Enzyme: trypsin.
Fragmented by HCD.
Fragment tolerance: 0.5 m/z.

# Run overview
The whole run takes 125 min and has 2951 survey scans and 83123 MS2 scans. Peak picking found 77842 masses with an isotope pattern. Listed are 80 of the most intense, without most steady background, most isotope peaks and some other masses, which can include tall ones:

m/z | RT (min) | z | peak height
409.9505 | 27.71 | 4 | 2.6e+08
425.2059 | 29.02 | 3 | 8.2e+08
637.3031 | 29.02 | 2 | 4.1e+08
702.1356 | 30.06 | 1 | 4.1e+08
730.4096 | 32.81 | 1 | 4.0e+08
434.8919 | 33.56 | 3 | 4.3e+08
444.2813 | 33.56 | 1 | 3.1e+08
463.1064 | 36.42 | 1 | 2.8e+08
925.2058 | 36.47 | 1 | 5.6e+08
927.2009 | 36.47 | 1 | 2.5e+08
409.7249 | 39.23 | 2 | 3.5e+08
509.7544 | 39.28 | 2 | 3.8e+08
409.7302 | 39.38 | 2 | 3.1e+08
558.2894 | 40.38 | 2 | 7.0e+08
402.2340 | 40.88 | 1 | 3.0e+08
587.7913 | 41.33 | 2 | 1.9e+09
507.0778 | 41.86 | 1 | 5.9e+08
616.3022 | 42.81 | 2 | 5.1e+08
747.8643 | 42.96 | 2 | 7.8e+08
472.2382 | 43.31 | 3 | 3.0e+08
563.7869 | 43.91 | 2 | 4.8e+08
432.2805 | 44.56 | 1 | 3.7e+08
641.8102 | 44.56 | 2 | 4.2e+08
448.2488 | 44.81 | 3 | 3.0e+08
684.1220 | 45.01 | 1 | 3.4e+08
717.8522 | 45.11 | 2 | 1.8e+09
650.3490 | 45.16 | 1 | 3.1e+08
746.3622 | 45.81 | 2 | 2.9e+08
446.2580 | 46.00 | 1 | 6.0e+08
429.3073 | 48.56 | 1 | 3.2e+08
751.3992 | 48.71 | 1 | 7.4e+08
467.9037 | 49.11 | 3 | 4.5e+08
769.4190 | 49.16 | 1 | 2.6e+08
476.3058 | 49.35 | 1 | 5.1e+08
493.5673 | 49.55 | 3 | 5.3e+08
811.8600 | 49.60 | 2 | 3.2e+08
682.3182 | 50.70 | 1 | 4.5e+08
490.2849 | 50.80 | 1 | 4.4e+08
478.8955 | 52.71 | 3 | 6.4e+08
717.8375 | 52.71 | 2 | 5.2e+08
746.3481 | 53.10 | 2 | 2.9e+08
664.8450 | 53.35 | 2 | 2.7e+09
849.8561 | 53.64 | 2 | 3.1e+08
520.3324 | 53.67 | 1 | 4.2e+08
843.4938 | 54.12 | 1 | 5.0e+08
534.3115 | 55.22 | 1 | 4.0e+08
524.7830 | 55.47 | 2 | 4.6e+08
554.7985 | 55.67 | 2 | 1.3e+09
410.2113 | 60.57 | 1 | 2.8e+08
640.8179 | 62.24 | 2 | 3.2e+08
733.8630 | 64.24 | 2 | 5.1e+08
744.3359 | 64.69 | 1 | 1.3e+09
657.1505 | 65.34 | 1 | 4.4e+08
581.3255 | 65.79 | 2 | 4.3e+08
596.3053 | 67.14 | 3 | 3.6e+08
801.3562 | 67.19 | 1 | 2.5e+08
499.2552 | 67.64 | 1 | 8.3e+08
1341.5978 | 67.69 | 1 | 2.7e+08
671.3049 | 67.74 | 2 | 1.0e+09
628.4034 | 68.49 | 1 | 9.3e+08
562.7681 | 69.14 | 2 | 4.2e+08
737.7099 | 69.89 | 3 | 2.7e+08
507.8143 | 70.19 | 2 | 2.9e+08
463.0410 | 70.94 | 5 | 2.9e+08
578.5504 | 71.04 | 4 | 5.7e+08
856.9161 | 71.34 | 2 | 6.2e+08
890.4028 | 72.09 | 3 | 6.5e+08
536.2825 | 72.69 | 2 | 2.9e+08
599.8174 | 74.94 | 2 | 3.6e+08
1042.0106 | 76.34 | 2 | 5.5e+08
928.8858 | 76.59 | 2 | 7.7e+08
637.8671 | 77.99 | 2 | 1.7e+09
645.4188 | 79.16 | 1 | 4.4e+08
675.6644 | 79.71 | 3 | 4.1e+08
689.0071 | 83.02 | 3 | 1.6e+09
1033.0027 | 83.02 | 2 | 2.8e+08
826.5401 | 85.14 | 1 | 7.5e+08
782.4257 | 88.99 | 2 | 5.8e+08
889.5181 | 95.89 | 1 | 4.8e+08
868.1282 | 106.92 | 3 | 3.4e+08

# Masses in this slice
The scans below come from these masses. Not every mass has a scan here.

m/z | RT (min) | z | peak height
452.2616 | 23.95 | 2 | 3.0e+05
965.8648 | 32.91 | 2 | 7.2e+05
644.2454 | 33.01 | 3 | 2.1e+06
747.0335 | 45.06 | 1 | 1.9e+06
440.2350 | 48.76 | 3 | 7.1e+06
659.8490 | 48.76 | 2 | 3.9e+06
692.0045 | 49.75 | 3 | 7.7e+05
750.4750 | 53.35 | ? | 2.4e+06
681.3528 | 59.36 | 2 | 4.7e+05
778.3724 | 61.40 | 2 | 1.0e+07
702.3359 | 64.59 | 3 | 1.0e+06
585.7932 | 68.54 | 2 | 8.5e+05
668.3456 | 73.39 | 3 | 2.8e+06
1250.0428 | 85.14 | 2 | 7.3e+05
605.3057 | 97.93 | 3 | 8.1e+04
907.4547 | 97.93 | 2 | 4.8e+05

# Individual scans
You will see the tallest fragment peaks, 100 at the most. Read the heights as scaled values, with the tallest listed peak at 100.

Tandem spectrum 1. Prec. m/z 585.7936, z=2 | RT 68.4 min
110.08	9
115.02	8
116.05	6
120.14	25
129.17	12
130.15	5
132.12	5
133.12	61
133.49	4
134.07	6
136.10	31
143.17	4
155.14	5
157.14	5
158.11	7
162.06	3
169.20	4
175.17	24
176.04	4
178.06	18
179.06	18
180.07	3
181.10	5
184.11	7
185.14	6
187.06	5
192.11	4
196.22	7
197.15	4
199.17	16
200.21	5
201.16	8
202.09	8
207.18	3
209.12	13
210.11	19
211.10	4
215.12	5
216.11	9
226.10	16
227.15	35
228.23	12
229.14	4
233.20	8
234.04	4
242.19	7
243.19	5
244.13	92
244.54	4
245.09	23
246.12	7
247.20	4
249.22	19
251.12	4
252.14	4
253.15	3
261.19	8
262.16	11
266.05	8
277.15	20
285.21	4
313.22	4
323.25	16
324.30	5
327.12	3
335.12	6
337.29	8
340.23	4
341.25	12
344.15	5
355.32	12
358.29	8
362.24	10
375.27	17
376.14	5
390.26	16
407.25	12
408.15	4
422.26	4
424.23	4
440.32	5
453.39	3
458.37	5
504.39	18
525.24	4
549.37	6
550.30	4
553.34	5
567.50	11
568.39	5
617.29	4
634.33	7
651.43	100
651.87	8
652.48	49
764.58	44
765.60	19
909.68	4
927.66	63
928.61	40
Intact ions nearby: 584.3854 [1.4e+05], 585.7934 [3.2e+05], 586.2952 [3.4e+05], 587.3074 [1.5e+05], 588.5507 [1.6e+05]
Explained peaks:
175.17: y1
262.16: y2
651.43: y5
764.58: y6
927.66: y7
244.13: b2
407.25: b3
157.14: y1-H2O
226.10: b2-H2O
227.15: b2-NH3
390.26: b3-NH3
216.11: a2
120.14: immonium F
136.10: immonium Y
408.15: b3 isotope
765.60: y6 isotope
928.61: y7 isotope
Possible sequences:
1. NEYLLEFSR (prob. 98%)

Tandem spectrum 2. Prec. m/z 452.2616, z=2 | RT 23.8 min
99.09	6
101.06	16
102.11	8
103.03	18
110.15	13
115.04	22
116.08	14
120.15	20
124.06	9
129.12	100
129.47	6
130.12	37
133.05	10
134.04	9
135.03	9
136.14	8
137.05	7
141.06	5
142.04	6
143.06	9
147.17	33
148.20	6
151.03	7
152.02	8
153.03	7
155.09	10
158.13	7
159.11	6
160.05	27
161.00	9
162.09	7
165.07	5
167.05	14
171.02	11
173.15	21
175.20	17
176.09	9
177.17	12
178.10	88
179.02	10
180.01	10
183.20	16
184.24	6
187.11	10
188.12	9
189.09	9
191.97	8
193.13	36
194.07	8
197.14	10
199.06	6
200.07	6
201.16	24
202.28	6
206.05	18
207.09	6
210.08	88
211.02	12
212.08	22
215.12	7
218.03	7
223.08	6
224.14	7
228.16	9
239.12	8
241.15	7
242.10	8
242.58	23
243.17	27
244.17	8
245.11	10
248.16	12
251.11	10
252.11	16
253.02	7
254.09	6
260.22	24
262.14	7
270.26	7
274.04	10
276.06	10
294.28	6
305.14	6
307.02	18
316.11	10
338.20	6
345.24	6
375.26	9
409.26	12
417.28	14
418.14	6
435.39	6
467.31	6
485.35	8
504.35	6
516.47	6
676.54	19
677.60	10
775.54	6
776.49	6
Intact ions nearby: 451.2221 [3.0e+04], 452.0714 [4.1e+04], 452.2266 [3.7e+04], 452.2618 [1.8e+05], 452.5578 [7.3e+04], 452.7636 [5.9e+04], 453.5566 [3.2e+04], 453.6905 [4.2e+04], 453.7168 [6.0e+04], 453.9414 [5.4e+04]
Explained peaks:
147.17: y1
260.22: y2
375.26: y3
504.35: y4
676.54: y6
775.54: y7
228.16: b2
129.12: y1-H2O
210.08: b2-H2O
101.06: a1
677.60: y6 isotope
Possible sequences:
1. KVTAEDLK (prob. 99%)

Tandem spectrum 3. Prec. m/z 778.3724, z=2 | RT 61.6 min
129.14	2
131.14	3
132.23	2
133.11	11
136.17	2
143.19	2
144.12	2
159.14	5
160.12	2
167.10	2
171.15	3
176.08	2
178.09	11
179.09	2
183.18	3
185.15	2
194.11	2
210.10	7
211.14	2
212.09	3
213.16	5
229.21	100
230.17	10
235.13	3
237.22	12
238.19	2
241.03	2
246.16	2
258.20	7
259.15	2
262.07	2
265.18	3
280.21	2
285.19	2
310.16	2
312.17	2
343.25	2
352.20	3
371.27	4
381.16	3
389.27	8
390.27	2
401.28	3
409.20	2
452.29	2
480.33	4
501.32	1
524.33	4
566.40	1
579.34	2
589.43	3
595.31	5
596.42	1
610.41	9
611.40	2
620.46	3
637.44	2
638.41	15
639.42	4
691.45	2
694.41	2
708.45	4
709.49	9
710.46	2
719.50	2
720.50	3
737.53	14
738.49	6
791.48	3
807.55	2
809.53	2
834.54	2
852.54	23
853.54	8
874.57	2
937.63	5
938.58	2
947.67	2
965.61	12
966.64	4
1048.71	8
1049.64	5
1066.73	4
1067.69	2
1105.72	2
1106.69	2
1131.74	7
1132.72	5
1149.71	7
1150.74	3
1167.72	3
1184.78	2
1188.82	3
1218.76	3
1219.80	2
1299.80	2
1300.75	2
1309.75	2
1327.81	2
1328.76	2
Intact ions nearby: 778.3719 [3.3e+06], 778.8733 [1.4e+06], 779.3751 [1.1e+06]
Explained peaks:
229.21: y2
389.27: y3
159.14: b2
258.20: b3
638.41: b7
737.53: b8
852.54: b9
965.61: b10
1066.73: b11
1167.72: b12
371.27: y3-H2O
620.46: b7-H2O
834.54: b9-H2O
1048.71: b11-H2O
1149.71: b12-H2O
1309.75: b13-H2O
131.14: a2
610.41: a7
709.49: a8
390.27: y3 isotope
639.42: b7 isotope
738.49: b8 isotope
853.54: b9 isotope
966.64: b10 isotope
1049.64: b11-H2O isotope
1067.69: b11 isotope
1150.74: b12-H2O isotope
Possible sequences:
1. SAVAGDHVDLTTC(+57.02)PL (prob. 99%)

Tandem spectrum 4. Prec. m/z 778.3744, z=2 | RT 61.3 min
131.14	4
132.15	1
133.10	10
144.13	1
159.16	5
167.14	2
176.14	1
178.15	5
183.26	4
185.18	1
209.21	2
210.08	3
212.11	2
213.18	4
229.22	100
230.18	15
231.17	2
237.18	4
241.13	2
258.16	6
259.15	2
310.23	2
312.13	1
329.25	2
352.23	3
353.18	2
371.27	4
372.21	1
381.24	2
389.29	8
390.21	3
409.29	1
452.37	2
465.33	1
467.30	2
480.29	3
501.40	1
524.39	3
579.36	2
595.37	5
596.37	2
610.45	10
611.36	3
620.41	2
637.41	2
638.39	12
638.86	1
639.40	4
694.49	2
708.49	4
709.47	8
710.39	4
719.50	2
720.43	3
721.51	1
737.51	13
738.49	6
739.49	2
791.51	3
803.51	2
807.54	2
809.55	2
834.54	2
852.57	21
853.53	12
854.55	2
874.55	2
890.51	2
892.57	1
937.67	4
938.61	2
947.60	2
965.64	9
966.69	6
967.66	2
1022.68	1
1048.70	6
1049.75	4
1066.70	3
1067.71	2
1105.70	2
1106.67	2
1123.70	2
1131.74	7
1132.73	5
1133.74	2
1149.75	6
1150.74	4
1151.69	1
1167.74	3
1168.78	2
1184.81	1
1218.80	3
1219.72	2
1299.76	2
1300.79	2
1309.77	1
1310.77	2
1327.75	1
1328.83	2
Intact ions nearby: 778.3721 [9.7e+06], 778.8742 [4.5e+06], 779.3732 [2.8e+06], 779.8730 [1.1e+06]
The same precursor as scan 3 and at about the same time. Recurring here: scan 3's b7, b8, b9, b10, b11, b12, y2 and y3.
Explained peaks:
229.22: y2
389.29: y3
159.16: b2
258.16: b3
638.39: b7
737.51: b8
852.57: b9
965.64: b10
1066.70: b11
1167.74: b12
371.27: y3-H2O
620.41: b7-H2O
834.54: b9-H2O
1048.70: b11-H2O
1149.75: b12-H2O
131.14: a2
610.45: a7
709.47: a8
372.21: y3-H2O isotope
390.21: y3 isotope
738.49: b8 isotope
853.53: b9 isotope
966.69: b10 isotope
1049.75: b11-H2O isotope
1067.71: b11 isotope
1150.74: b12-H2O isotope
1168.78: b12 isotope
Possible sequences:
1. SAVAGDHVDLTTC(+57.02)PL (prob. 99%)

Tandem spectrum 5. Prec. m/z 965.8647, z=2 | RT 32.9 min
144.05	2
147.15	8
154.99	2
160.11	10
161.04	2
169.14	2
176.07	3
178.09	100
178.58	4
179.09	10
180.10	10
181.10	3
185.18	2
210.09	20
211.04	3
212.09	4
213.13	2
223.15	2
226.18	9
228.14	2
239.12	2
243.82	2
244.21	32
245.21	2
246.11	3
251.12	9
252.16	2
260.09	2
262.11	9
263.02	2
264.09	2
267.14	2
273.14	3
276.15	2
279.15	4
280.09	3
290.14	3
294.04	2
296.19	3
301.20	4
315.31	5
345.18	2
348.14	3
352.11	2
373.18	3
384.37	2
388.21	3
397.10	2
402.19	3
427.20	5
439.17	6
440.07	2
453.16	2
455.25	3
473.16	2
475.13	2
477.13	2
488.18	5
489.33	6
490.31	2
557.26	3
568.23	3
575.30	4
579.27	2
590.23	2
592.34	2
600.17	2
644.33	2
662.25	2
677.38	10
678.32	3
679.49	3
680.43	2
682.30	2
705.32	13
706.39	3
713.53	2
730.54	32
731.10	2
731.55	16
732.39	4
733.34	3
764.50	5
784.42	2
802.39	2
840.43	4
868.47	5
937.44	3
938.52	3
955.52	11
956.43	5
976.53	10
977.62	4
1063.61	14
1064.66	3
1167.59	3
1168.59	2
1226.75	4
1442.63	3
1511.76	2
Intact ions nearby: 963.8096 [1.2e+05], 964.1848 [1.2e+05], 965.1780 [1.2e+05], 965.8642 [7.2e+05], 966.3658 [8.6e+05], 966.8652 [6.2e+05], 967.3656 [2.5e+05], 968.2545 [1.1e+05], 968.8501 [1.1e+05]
Explained peaks:
147.15: y1
244.21: y2
315.31: y3
402.19: y4
489.33: y5
764.50: y7
976.53: y9
1063.61: y10
1226.75: y11
279.15: b2
439.17: b3
568.23: b4
705.32: b5
868.47: b6
955.52: b7
1167.59: b9
1442.63: b11
226.18: y2-H2O
262.11: b2-NH3
937.44: b7-H2O
251.12: a2
677.38: a5
840.43: a6
440.07: b3 isotope
490.31: y5 isotope
706.39: b5 isotope
956.43: b7 isotope
977.62: y9 isotope
1064.66: y10 isotope
1168.59: b9 isotope
Possible sequences:
1. DYC(+57.02)EHYSPDC(+57.02)DSSAPK (prob. 99%)

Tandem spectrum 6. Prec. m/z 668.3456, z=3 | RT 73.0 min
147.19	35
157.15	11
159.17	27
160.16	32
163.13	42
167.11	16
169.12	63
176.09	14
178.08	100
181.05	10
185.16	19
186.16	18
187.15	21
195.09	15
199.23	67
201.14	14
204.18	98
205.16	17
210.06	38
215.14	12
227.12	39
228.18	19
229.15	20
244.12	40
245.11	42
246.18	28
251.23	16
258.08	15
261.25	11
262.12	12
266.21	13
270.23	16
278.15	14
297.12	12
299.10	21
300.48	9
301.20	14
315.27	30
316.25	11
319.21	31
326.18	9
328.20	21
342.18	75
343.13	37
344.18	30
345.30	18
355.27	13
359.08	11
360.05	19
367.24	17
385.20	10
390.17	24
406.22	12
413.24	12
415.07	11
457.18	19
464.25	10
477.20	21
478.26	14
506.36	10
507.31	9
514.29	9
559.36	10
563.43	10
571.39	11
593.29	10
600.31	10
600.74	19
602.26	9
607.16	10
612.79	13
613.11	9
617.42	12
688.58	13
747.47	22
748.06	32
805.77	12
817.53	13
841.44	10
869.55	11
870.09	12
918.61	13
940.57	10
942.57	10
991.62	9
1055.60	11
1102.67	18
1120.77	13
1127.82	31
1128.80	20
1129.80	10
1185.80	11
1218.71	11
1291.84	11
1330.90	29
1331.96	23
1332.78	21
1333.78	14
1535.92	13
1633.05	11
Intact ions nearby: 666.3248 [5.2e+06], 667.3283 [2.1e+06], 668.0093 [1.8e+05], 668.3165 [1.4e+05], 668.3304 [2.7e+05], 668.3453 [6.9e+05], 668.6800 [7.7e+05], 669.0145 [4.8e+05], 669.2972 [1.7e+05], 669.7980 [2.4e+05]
Explained peaks:
147.19: y1
204.18: y2
319.21: y3
160.16: y3(2+)
390.17: y4
817.53: y8
1120.77: y10
1330.90: y12
747.47: y13(2+)
869.55: y15(2+)
169.12: b2
266.21: b3
187.15: y2-NH3
301.20: y3-H2O
600.31: y6-NH3
1102.67: y10-H2O
367.24: a4
617.42: y6 or y11(2+)
1331.96: y12 isotope
Possible sequences:
1. PAPEDYPLFRTVNIADGK (prob. 98%)

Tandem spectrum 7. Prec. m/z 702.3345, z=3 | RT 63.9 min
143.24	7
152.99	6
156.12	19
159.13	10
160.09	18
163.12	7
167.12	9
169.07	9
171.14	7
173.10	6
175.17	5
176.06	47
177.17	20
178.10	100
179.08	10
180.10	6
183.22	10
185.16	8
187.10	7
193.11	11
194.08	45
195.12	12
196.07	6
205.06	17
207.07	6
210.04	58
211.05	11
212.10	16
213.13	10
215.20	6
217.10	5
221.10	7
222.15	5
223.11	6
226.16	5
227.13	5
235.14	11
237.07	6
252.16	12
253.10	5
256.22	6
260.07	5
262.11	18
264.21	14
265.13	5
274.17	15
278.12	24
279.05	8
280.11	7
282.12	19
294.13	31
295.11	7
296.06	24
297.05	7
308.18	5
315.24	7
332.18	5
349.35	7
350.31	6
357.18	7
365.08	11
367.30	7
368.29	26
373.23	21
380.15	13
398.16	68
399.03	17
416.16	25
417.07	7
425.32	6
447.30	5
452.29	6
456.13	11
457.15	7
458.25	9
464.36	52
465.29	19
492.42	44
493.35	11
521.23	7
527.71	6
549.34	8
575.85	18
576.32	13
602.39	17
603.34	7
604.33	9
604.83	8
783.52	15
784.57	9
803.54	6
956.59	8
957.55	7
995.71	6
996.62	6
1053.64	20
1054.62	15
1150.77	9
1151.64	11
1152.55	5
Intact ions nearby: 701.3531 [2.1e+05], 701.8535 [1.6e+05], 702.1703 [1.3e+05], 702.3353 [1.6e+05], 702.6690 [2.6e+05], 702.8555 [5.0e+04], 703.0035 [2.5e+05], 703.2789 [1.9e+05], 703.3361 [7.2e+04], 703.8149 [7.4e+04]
Explained peaks:
156.12: y1
368.29: y3
602.39: y5
956.59: y9
1053.64: y10
1150.77: y11
205.06: b1
365.08: b2
464.36: b3
465.29: b3 isotope
603.34: y5 isotope
1054.62: y10 isotope
Possible sequences:
1. (+57.02)-FC(+57.02)VPPSPIPPAGPEPHPDH (prob. 40%)
2. none of these (prob. 60%)

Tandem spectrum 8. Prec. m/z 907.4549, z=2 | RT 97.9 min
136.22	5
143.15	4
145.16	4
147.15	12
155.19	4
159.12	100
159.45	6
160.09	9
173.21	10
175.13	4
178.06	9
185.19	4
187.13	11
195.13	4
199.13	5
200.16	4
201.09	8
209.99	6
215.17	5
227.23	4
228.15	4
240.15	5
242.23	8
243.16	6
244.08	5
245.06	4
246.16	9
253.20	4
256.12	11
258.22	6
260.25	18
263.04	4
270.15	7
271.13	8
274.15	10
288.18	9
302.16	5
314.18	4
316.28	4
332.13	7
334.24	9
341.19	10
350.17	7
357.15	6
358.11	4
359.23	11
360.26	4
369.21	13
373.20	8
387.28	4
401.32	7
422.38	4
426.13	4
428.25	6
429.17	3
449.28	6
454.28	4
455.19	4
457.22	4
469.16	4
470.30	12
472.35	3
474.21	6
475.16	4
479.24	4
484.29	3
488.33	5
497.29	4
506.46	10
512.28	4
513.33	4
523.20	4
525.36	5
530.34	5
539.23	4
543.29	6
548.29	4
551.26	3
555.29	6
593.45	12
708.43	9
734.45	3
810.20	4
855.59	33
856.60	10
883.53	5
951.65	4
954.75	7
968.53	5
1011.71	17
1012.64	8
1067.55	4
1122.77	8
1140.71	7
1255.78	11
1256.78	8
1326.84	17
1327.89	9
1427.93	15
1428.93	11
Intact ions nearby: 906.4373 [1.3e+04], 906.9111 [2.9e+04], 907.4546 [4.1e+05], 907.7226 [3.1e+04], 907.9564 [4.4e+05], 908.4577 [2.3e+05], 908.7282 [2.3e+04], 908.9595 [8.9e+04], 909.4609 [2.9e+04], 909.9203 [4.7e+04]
Explained peaks:
147.15: y1
260.25: y2
506.46: y4
593.45: y5
708.43: y6
855.59: y7
954.75: y8
1011.71: y9
1140.71: y10
1255.78: y11
1326.84: y12
1427.93: y13
201.09: b2
387.28: b3
488.33: b4
242.23: y2-H2O
1122.77: y10-H2O
369.21: b3-H2O
470.30: b4-H2O
173.21: a2
359.23: y3 or a3
159.12: immonium W
856.60: y7 isotope
1012.64: y9 isotope
1256.78: y11 isotope
1327.89: y12 isotope
1428.93: y13 isotope
Possible sequences:
1. LSWTADEGVFDSFVLK (prob. 99%)

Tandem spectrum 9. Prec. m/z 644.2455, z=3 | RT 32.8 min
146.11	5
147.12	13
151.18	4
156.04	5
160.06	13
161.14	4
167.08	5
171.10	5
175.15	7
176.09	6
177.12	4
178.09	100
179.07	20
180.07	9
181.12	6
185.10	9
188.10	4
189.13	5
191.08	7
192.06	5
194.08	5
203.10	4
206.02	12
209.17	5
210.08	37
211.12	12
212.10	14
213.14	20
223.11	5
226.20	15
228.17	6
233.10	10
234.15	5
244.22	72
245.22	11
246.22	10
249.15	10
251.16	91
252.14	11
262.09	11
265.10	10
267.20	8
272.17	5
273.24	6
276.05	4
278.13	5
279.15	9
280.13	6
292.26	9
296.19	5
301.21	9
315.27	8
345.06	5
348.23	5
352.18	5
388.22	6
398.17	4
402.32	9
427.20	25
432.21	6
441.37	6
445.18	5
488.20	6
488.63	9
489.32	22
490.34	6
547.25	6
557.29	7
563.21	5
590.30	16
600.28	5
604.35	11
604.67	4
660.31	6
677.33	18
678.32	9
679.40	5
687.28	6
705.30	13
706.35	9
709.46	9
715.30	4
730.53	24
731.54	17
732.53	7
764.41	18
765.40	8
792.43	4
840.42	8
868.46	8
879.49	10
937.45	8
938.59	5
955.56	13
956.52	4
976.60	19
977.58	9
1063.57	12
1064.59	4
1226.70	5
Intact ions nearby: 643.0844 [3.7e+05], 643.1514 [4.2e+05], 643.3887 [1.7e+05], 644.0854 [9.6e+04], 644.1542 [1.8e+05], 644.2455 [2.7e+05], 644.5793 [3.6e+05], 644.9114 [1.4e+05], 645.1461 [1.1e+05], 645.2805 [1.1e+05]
The same neutral mass as scan 5, at another charge and at about the same time. Recurring here: that scan's y2, y3, y4, y5, y7, y9, y10 and y11.
Explained peaks:
147.12: y1
244.22: y2
315.27: y3
402.32: y4
489.32: y5
604.35: y6
764.41: y7
879.49: y8
976.60: y9
488.63: y9(2+)
1063.57: y10
1226.70: y11
279.15: b2
705.30: b5
868.46: b6
226.20: y2-H2O
687.28: b5-H2O
937.45: b7-H2O
251.16: a2
677.33: a5
840.42: a6
490.34: y5 isotope
938.59: b7-H2O isotope
977.58: y9 isotope
1064.59: y10 isotope
Possible sequences:
1. DYC(+57.02)EHYSPDC(+57.02)DSSAPK (prob. 99%)

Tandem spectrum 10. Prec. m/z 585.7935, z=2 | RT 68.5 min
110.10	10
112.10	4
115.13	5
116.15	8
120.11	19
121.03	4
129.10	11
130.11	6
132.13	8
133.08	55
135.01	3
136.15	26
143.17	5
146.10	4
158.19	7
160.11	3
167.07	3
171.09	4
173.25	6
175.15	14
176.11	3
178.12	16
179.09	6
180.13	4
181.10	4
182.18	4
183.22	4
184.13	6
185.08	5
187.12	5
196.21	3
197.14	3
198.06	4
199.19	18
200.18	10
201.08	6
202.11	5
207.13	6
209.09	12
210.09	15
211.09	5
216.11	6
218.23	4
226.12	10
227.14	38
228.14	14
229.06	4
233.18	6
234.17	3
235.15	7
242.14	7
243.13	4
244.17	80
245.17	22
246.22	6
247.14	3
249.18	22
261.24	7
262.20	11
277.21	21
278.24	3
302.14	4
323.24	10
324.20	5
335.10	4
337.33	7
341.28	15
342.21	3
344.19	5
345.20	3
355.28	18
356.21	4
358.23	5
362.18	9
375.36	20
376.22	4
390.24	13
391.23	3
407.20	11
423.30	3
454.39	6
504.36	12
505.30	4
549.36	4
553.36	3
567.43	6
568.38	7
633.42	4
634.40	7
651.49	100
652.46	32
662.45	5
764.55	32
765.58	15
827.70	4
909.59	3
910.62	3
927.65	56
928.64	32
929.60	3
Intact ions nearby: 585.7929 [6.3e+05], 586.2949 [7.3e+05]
The same precursor as scan 1 and at about the same time. Shared peaks include scan 1's b2, b3, y1, y2, y5, y6 and y7.
Explained peaks:
175.15: y1
262.20: y2
651.49: y5
764.55: y6
927.65: y7
244.17: b2
407.20: b3
158.19: y1-NH3
634.40: y5-NH3
226.12: b2-H2O
227.14: b2-NH3
390.24: b3-NH3
216.11: a2
120.11: immonium F
136.15: immonium Y
652.46: y5 isotope
765.58: y6 isotope
928.64: y7 isotope
Possible sequences:
1. NEYLLEFSR (prob. 98%)

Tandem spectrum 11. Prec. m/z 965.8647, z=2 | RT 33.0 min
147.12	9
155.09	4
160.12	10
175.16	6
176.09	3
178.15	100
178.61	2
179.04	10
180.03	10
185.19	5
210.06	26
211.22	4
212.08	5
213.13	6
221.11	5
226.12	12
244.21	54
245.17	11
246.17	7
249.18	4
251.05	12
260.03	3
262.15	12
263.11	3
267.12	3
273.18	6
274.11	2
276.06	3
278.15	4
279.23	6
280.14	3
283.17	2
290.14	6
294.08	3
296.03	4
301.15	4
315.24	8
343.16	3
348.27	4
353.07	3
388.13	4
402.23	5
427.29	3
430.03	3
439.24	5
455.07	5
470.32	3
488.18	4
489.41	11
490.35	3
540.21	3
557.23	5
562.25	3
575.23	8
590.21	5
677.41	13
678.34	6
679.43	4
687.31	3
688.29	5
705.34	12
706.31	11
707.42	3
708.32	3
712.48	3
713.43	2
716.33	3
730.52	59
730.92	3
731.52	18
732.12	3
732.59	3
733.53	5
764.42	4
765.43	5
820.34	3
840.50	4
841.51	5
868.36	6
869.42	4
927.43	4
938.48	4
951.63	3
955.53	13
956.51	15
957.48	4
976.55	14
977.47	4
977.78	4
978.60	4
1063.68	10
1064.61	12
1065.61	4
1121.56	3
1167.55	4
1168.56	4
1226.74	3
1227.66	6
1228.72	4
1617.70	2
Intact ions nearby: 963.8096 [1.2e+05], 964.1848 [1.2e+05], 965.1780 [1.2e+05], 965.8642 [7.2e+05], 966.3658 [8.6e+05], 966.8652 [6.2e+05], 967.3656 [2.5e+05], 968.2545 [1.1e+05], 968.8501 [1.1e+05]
Same precursor as scan 5 and at about the same time. Shared peaks include that scan's y2, y3, y4, y5, y7, y9, y10 and y11.
Explained peaks:
147.12: y1
244.21: y2
315.24: y3
402.23: y4
489.41: y5
764.42: y7
976.55: y9
1063.68: y10
1226.74: y11
279.23: b2
439.24: b3
705.34: b5
868.36: b6
955.53: b7
1167.55: b9
226.12: y2-H2O
262.15: b2-NH3
687.31: b5-H2O
251.05: a2
540.21: a4
677.41: a5
840.50: a6
927.43: a7
490.35: y5 isotope
869.42: b6 isotope
977.47: y9 isotope
1168.56: b9 isotope
Possible sequences:
1. DYC(+57.02)EHYSPDC(+57.02)DSSAPK (prob. 99%)

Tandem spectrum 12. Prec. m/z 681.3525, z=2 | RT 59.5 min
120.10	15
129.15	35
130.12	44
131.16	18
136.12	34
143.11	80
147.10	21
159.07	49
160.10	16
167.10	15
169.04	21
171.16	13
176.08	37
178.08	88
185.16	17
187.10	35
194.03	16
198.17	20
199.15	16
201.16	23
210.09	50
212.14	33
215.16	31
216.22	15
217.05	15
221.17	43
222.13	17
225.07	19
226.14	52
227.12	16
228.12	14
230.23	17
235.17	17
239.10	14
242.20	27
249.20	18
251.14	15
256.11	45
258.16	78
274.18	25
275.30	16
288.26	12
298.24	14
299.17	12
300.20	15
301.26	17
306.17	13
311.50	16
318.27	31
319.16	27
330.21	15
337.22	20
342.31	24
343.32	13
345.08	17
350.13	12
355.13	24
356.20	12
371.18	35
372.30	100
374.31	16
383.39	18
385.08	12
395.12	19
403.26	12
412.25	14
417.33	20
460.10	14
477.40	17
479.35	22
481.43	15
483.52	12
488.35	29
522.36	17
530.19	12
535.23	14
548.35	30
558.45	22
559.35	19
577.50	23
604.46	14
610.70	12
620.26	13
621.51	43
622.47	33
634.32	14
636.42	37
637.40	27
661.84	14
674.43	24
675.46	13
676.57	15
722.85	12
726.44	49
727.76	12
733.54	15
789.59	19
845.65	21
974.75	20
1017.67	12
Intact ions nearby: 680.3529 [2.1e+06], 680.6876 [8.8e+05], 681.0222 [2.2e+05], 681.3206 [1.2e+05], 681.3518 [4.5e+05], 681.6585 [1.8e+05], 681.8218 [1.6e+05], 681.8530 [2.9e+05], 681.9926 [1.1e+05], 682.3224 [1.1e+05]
Explained peaks:
147.10: y1
372.30: y3
558.45: y4
726.44: y6
258.16: b2
371.18: b3
636.42: b5
129.15: y1-H2O
230.23: a2
Possible sequences:
1. (+43.01)-DVLQHPAWPQK (prob. 75%)
2. none of these (prob. 25%)

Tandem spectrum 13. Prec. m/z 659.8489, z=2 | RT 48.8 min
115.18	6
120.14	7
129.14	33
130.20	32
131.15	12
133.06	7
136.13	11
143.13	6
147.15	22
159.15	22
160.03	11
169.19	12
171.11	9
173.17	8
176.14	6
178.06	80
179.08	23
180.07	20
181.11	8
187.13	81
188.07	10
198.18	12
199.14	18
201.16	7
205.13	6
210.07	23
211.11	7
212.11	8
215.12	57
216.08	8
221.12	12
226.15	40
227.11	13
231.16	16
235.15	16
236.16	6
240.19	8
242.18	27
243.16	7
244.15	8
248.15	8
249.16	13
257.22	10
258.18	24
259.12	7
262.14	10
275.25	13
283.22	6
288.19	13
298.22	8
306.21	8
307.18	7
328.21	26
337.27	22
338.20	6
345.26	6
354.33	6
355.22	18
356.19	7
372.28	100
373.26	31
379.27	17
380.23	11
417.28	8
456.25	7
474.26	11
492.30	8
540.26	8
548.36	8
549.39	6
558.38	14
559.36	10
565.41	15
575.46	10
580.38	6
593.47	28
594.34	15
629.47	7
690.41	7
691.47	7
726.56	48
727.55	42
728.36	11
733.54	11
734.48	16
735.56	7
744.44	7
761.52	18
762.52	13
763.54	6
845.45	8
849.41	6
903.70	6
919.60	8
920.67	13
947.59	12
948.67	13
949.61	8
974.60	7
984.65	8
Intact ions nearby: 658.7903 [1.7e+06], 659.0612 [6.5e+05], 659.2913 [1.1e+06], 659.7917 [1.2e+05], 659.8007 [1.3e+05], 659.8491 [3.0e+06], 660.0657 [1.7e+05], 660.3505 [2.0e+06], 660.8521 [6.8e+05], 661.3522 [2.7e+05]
Explained peaks:
147.15: y1
275.25: y2
372.28: y3
558.38: y4
629.47: y5
726.56: y6
215.12: b2
328.21: b3
456.25: b4
690.41: b6
761.52: b7
947.59: b8
129.14: y1-H2O
257.22: y2-H2O
258.18: y2-NH3
354.33: y3-H2O
355.22: y3-NH3
540.26: y4-H2O
974.60: y8-NH3
744.44: b7-NH3
187.13: a2
159.15: immonium W
373.26: y3 isotope
Possible sequences:
1. DVLQHPAWPQK (prob. 99%)

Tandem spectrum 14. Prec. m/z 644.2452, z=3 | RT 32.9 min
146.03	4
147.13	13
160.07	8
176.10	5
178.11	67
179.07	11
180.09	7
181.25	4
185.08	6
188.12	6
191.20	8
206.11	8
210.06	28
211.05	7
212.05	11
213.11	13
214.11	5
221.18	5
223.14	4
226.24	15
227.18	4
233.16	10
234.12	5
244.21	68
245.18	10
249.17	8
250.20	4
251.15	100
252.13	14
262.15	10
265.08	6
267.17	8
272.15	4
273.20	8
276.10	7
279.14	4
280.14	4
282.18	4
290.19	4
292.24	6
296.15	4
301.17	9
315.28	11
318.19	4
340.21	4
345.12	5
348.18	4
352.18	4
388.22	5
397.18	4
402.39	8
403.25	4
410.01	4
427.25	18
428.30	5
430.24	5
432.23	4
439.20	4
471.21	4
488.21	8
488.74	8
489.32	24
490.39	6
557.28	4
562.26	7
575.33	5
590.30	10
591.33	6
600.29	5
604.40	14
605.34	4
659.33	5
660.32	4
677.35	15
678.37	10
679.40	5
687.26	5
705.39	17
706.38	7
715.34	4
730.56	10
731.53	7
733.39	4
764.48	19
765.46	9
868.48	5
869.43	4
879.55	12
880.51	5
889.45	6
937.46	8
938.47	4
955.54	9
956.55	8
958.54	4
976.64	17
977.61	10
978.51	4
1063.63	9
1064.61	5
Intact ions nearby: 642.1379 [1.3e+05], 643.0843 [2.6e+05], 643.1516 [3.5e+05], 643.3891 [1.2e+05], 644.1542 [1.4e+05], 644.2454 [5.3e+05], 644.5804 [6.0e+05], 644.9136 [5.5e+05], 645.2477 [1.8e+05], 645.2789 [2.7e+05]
Same precursor as scan 9 and at about the same time. Shared peaks include scan 9's y4, y5, y6, y7, y8, y9, y9(2+) and y10.
Explained peaks:
147.13: y1
244.21: y2
315.28: y3
402.39: y4
489.32: y5
604.40: y6
764.48: y7
879.55: y8
976.64: y9
488.74: y9(2+)
1063.63: y10
279.14: b2
439.20: b3
705.39: b5
868.48: b6
955.54: b7
226.24: y2-H2O
251.15: a2
677.35: a5
490.39: y5 isotope
605.34: y6 isotope
706.38: b5 isotope
880.51: y8 isotope
977.61: y9 isotope
1064.61: y10 isotope
Possible sequences:
1. DYC(+57.02)EHYSPDC(+57.02)DSSAPK (prob. 99%)

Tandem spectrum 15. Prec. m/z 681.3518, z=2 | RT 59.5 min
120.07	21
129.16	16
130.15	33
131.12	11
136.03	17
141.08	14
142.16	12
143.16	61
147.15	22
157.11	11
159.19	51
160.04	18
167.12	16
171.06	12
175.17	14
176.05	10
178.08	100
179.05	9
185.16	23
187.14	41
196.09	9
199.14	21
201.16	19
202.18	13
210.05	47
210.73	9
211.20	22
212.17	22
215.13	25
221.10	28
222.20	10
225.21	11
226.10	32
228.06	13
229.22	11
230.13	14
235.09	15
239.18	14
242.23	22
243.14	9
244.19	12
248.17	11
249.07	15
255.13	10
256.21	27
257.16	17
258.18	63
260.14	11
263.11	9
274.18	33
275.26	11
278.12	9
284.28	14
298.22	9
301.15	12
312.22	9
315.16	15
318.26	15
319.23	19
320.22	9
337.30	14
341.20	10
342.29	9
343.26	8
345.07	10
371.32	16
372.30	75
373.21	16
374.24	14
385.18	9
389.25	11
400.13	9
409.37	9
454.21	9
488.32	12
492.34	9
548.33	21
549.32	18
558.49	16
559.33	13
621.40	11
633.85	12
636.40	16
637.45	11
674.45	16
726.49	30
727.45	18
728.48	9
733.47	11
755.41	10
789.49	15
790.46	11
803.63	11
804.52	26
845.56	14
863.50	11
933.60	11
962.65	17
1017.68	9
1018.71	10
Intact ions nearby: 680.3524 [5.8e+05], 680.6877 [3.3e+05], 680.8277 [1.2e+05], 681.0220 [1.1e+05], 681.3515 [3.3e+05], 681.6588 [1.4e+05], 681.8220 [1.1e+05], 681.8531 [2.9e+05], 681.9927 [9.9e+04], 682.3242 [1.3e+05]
Compared with scan 13, this peptide measures about 43.01 Da heavier. Shared peaks include scan 13's y1, y2, y3, y4 and y6. Moved by the same mass: scan 13's b2 to 258.18, b3 to 371.32, b6 to 733.47, b7 to 804.52.
Explained peaks:
147.15: y1
275.26: y2
372.30: y3
558.49: y4
726.49: y6
863.50: y7
258.18: b2
371.32: b3
636.40: b5
733.47: b6
804.52: b7
129.16: y1-H2O
130.15: y1-NH3
230.13: a2
159.19: immonium W
373.21: y3 isotope
727.45: y6 isotope
Possible sequences:
1. (+43.01)-DVLQHPAWPQK (prob. 55%)
2. none of these (prob. 45%)

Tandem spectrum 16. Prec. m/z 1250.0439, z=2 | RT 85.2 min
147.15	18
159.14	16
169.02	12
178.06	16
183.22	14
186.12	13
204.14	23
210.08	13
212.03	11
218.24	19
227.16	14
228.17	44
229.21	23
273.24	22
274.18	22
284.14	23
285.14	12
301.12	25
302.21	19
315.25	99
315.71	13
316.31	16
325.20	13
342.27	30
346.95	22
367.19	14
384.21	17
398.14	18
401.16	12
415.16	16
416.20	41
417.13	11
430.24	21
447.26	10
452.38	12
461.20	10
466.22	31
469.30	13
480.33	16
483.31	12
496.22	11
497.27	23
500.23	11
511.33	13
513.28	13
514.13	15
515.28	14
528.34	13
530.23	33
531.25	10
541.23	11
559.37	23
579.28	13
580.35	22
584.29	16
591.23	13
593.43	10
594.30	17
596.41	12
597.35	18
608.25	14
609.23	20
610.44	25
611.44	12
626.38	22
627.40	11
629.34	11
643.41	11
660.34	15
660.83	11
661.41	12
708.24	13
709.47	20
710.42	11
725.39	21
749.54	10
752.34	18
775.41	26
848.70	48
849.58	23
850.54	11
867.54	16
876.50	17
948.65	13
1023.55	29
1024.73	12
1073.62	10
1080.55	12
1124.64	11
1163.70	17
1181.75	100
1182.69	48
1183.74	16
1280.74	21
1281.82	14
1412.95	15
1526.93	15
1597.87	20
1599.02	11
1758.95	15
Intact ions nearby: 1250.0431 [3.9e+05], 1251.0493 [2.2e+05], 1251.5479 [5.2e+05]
Explained peaks:
147.15: y1
218.24: y2
315.25: y3
430.24: y4
559.37: y5
660.34: y6
775.41: y7
876.50: y8
1023.55: y9
1124.64: y10
1181.75: y11
1280.74: y12
1597.87: y15
228.17: b2
342.27: b3
528.34: b4
643.41: b5
325.20: b3-NH3
511.33: b4-NH3
626.38: b5-NH3
725.39: b6-NH3
159.14: immonium W
627.40: b5-NH3 isotope
1024.73: y9 isotope
1182.69: y11 isotope
1281.82: y12 isotope
1599.02: y15 isotope
Possible sequences:
1. LNNWDVC(+57.02)ADMVGTFTDTEDPAK (prob. 99%)

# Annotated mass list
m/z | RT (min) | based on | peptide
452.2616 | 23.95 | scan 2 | KVTAEDLK
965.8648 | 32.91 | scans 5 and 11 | DYC(+57.02)EHYSPDC(+57.02)DSSAPK
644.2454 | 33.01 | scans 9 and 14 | DYC(+57.02)EHYSPDC(+57.02)DSSAPK
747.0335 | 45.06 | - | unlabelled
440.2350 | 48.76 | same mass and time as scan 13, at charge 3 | DVLQHPAWPQK
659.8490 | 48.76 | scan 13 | DVLQHPAWPQK
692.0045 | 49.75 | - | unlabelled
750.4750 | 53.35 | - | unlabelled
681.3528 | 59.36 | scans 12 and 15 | (+43.01)-DVLQHPAWPQK (uncertain)
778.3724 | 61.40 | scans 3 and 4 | SAVAGDHVDLTTC(+57.02)PL
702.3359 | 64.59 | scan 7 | (+57.02)-FC(+57.02)VPPSPIPPAGPEPHPDH (only a guess)
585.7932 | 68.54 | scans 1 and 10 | NEYLLEFSR
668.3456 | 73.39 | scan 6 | PAPEDYPLFRTVNIADGK
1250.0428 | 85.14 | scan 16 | LNNWDVC(+57.02)ADMVGTFTDTEDPAK
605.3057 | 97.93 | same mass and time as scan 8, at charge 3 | LSWTADEGVFDSFVLK
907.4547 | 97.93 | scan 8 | LSWTADEGVFDSFVLK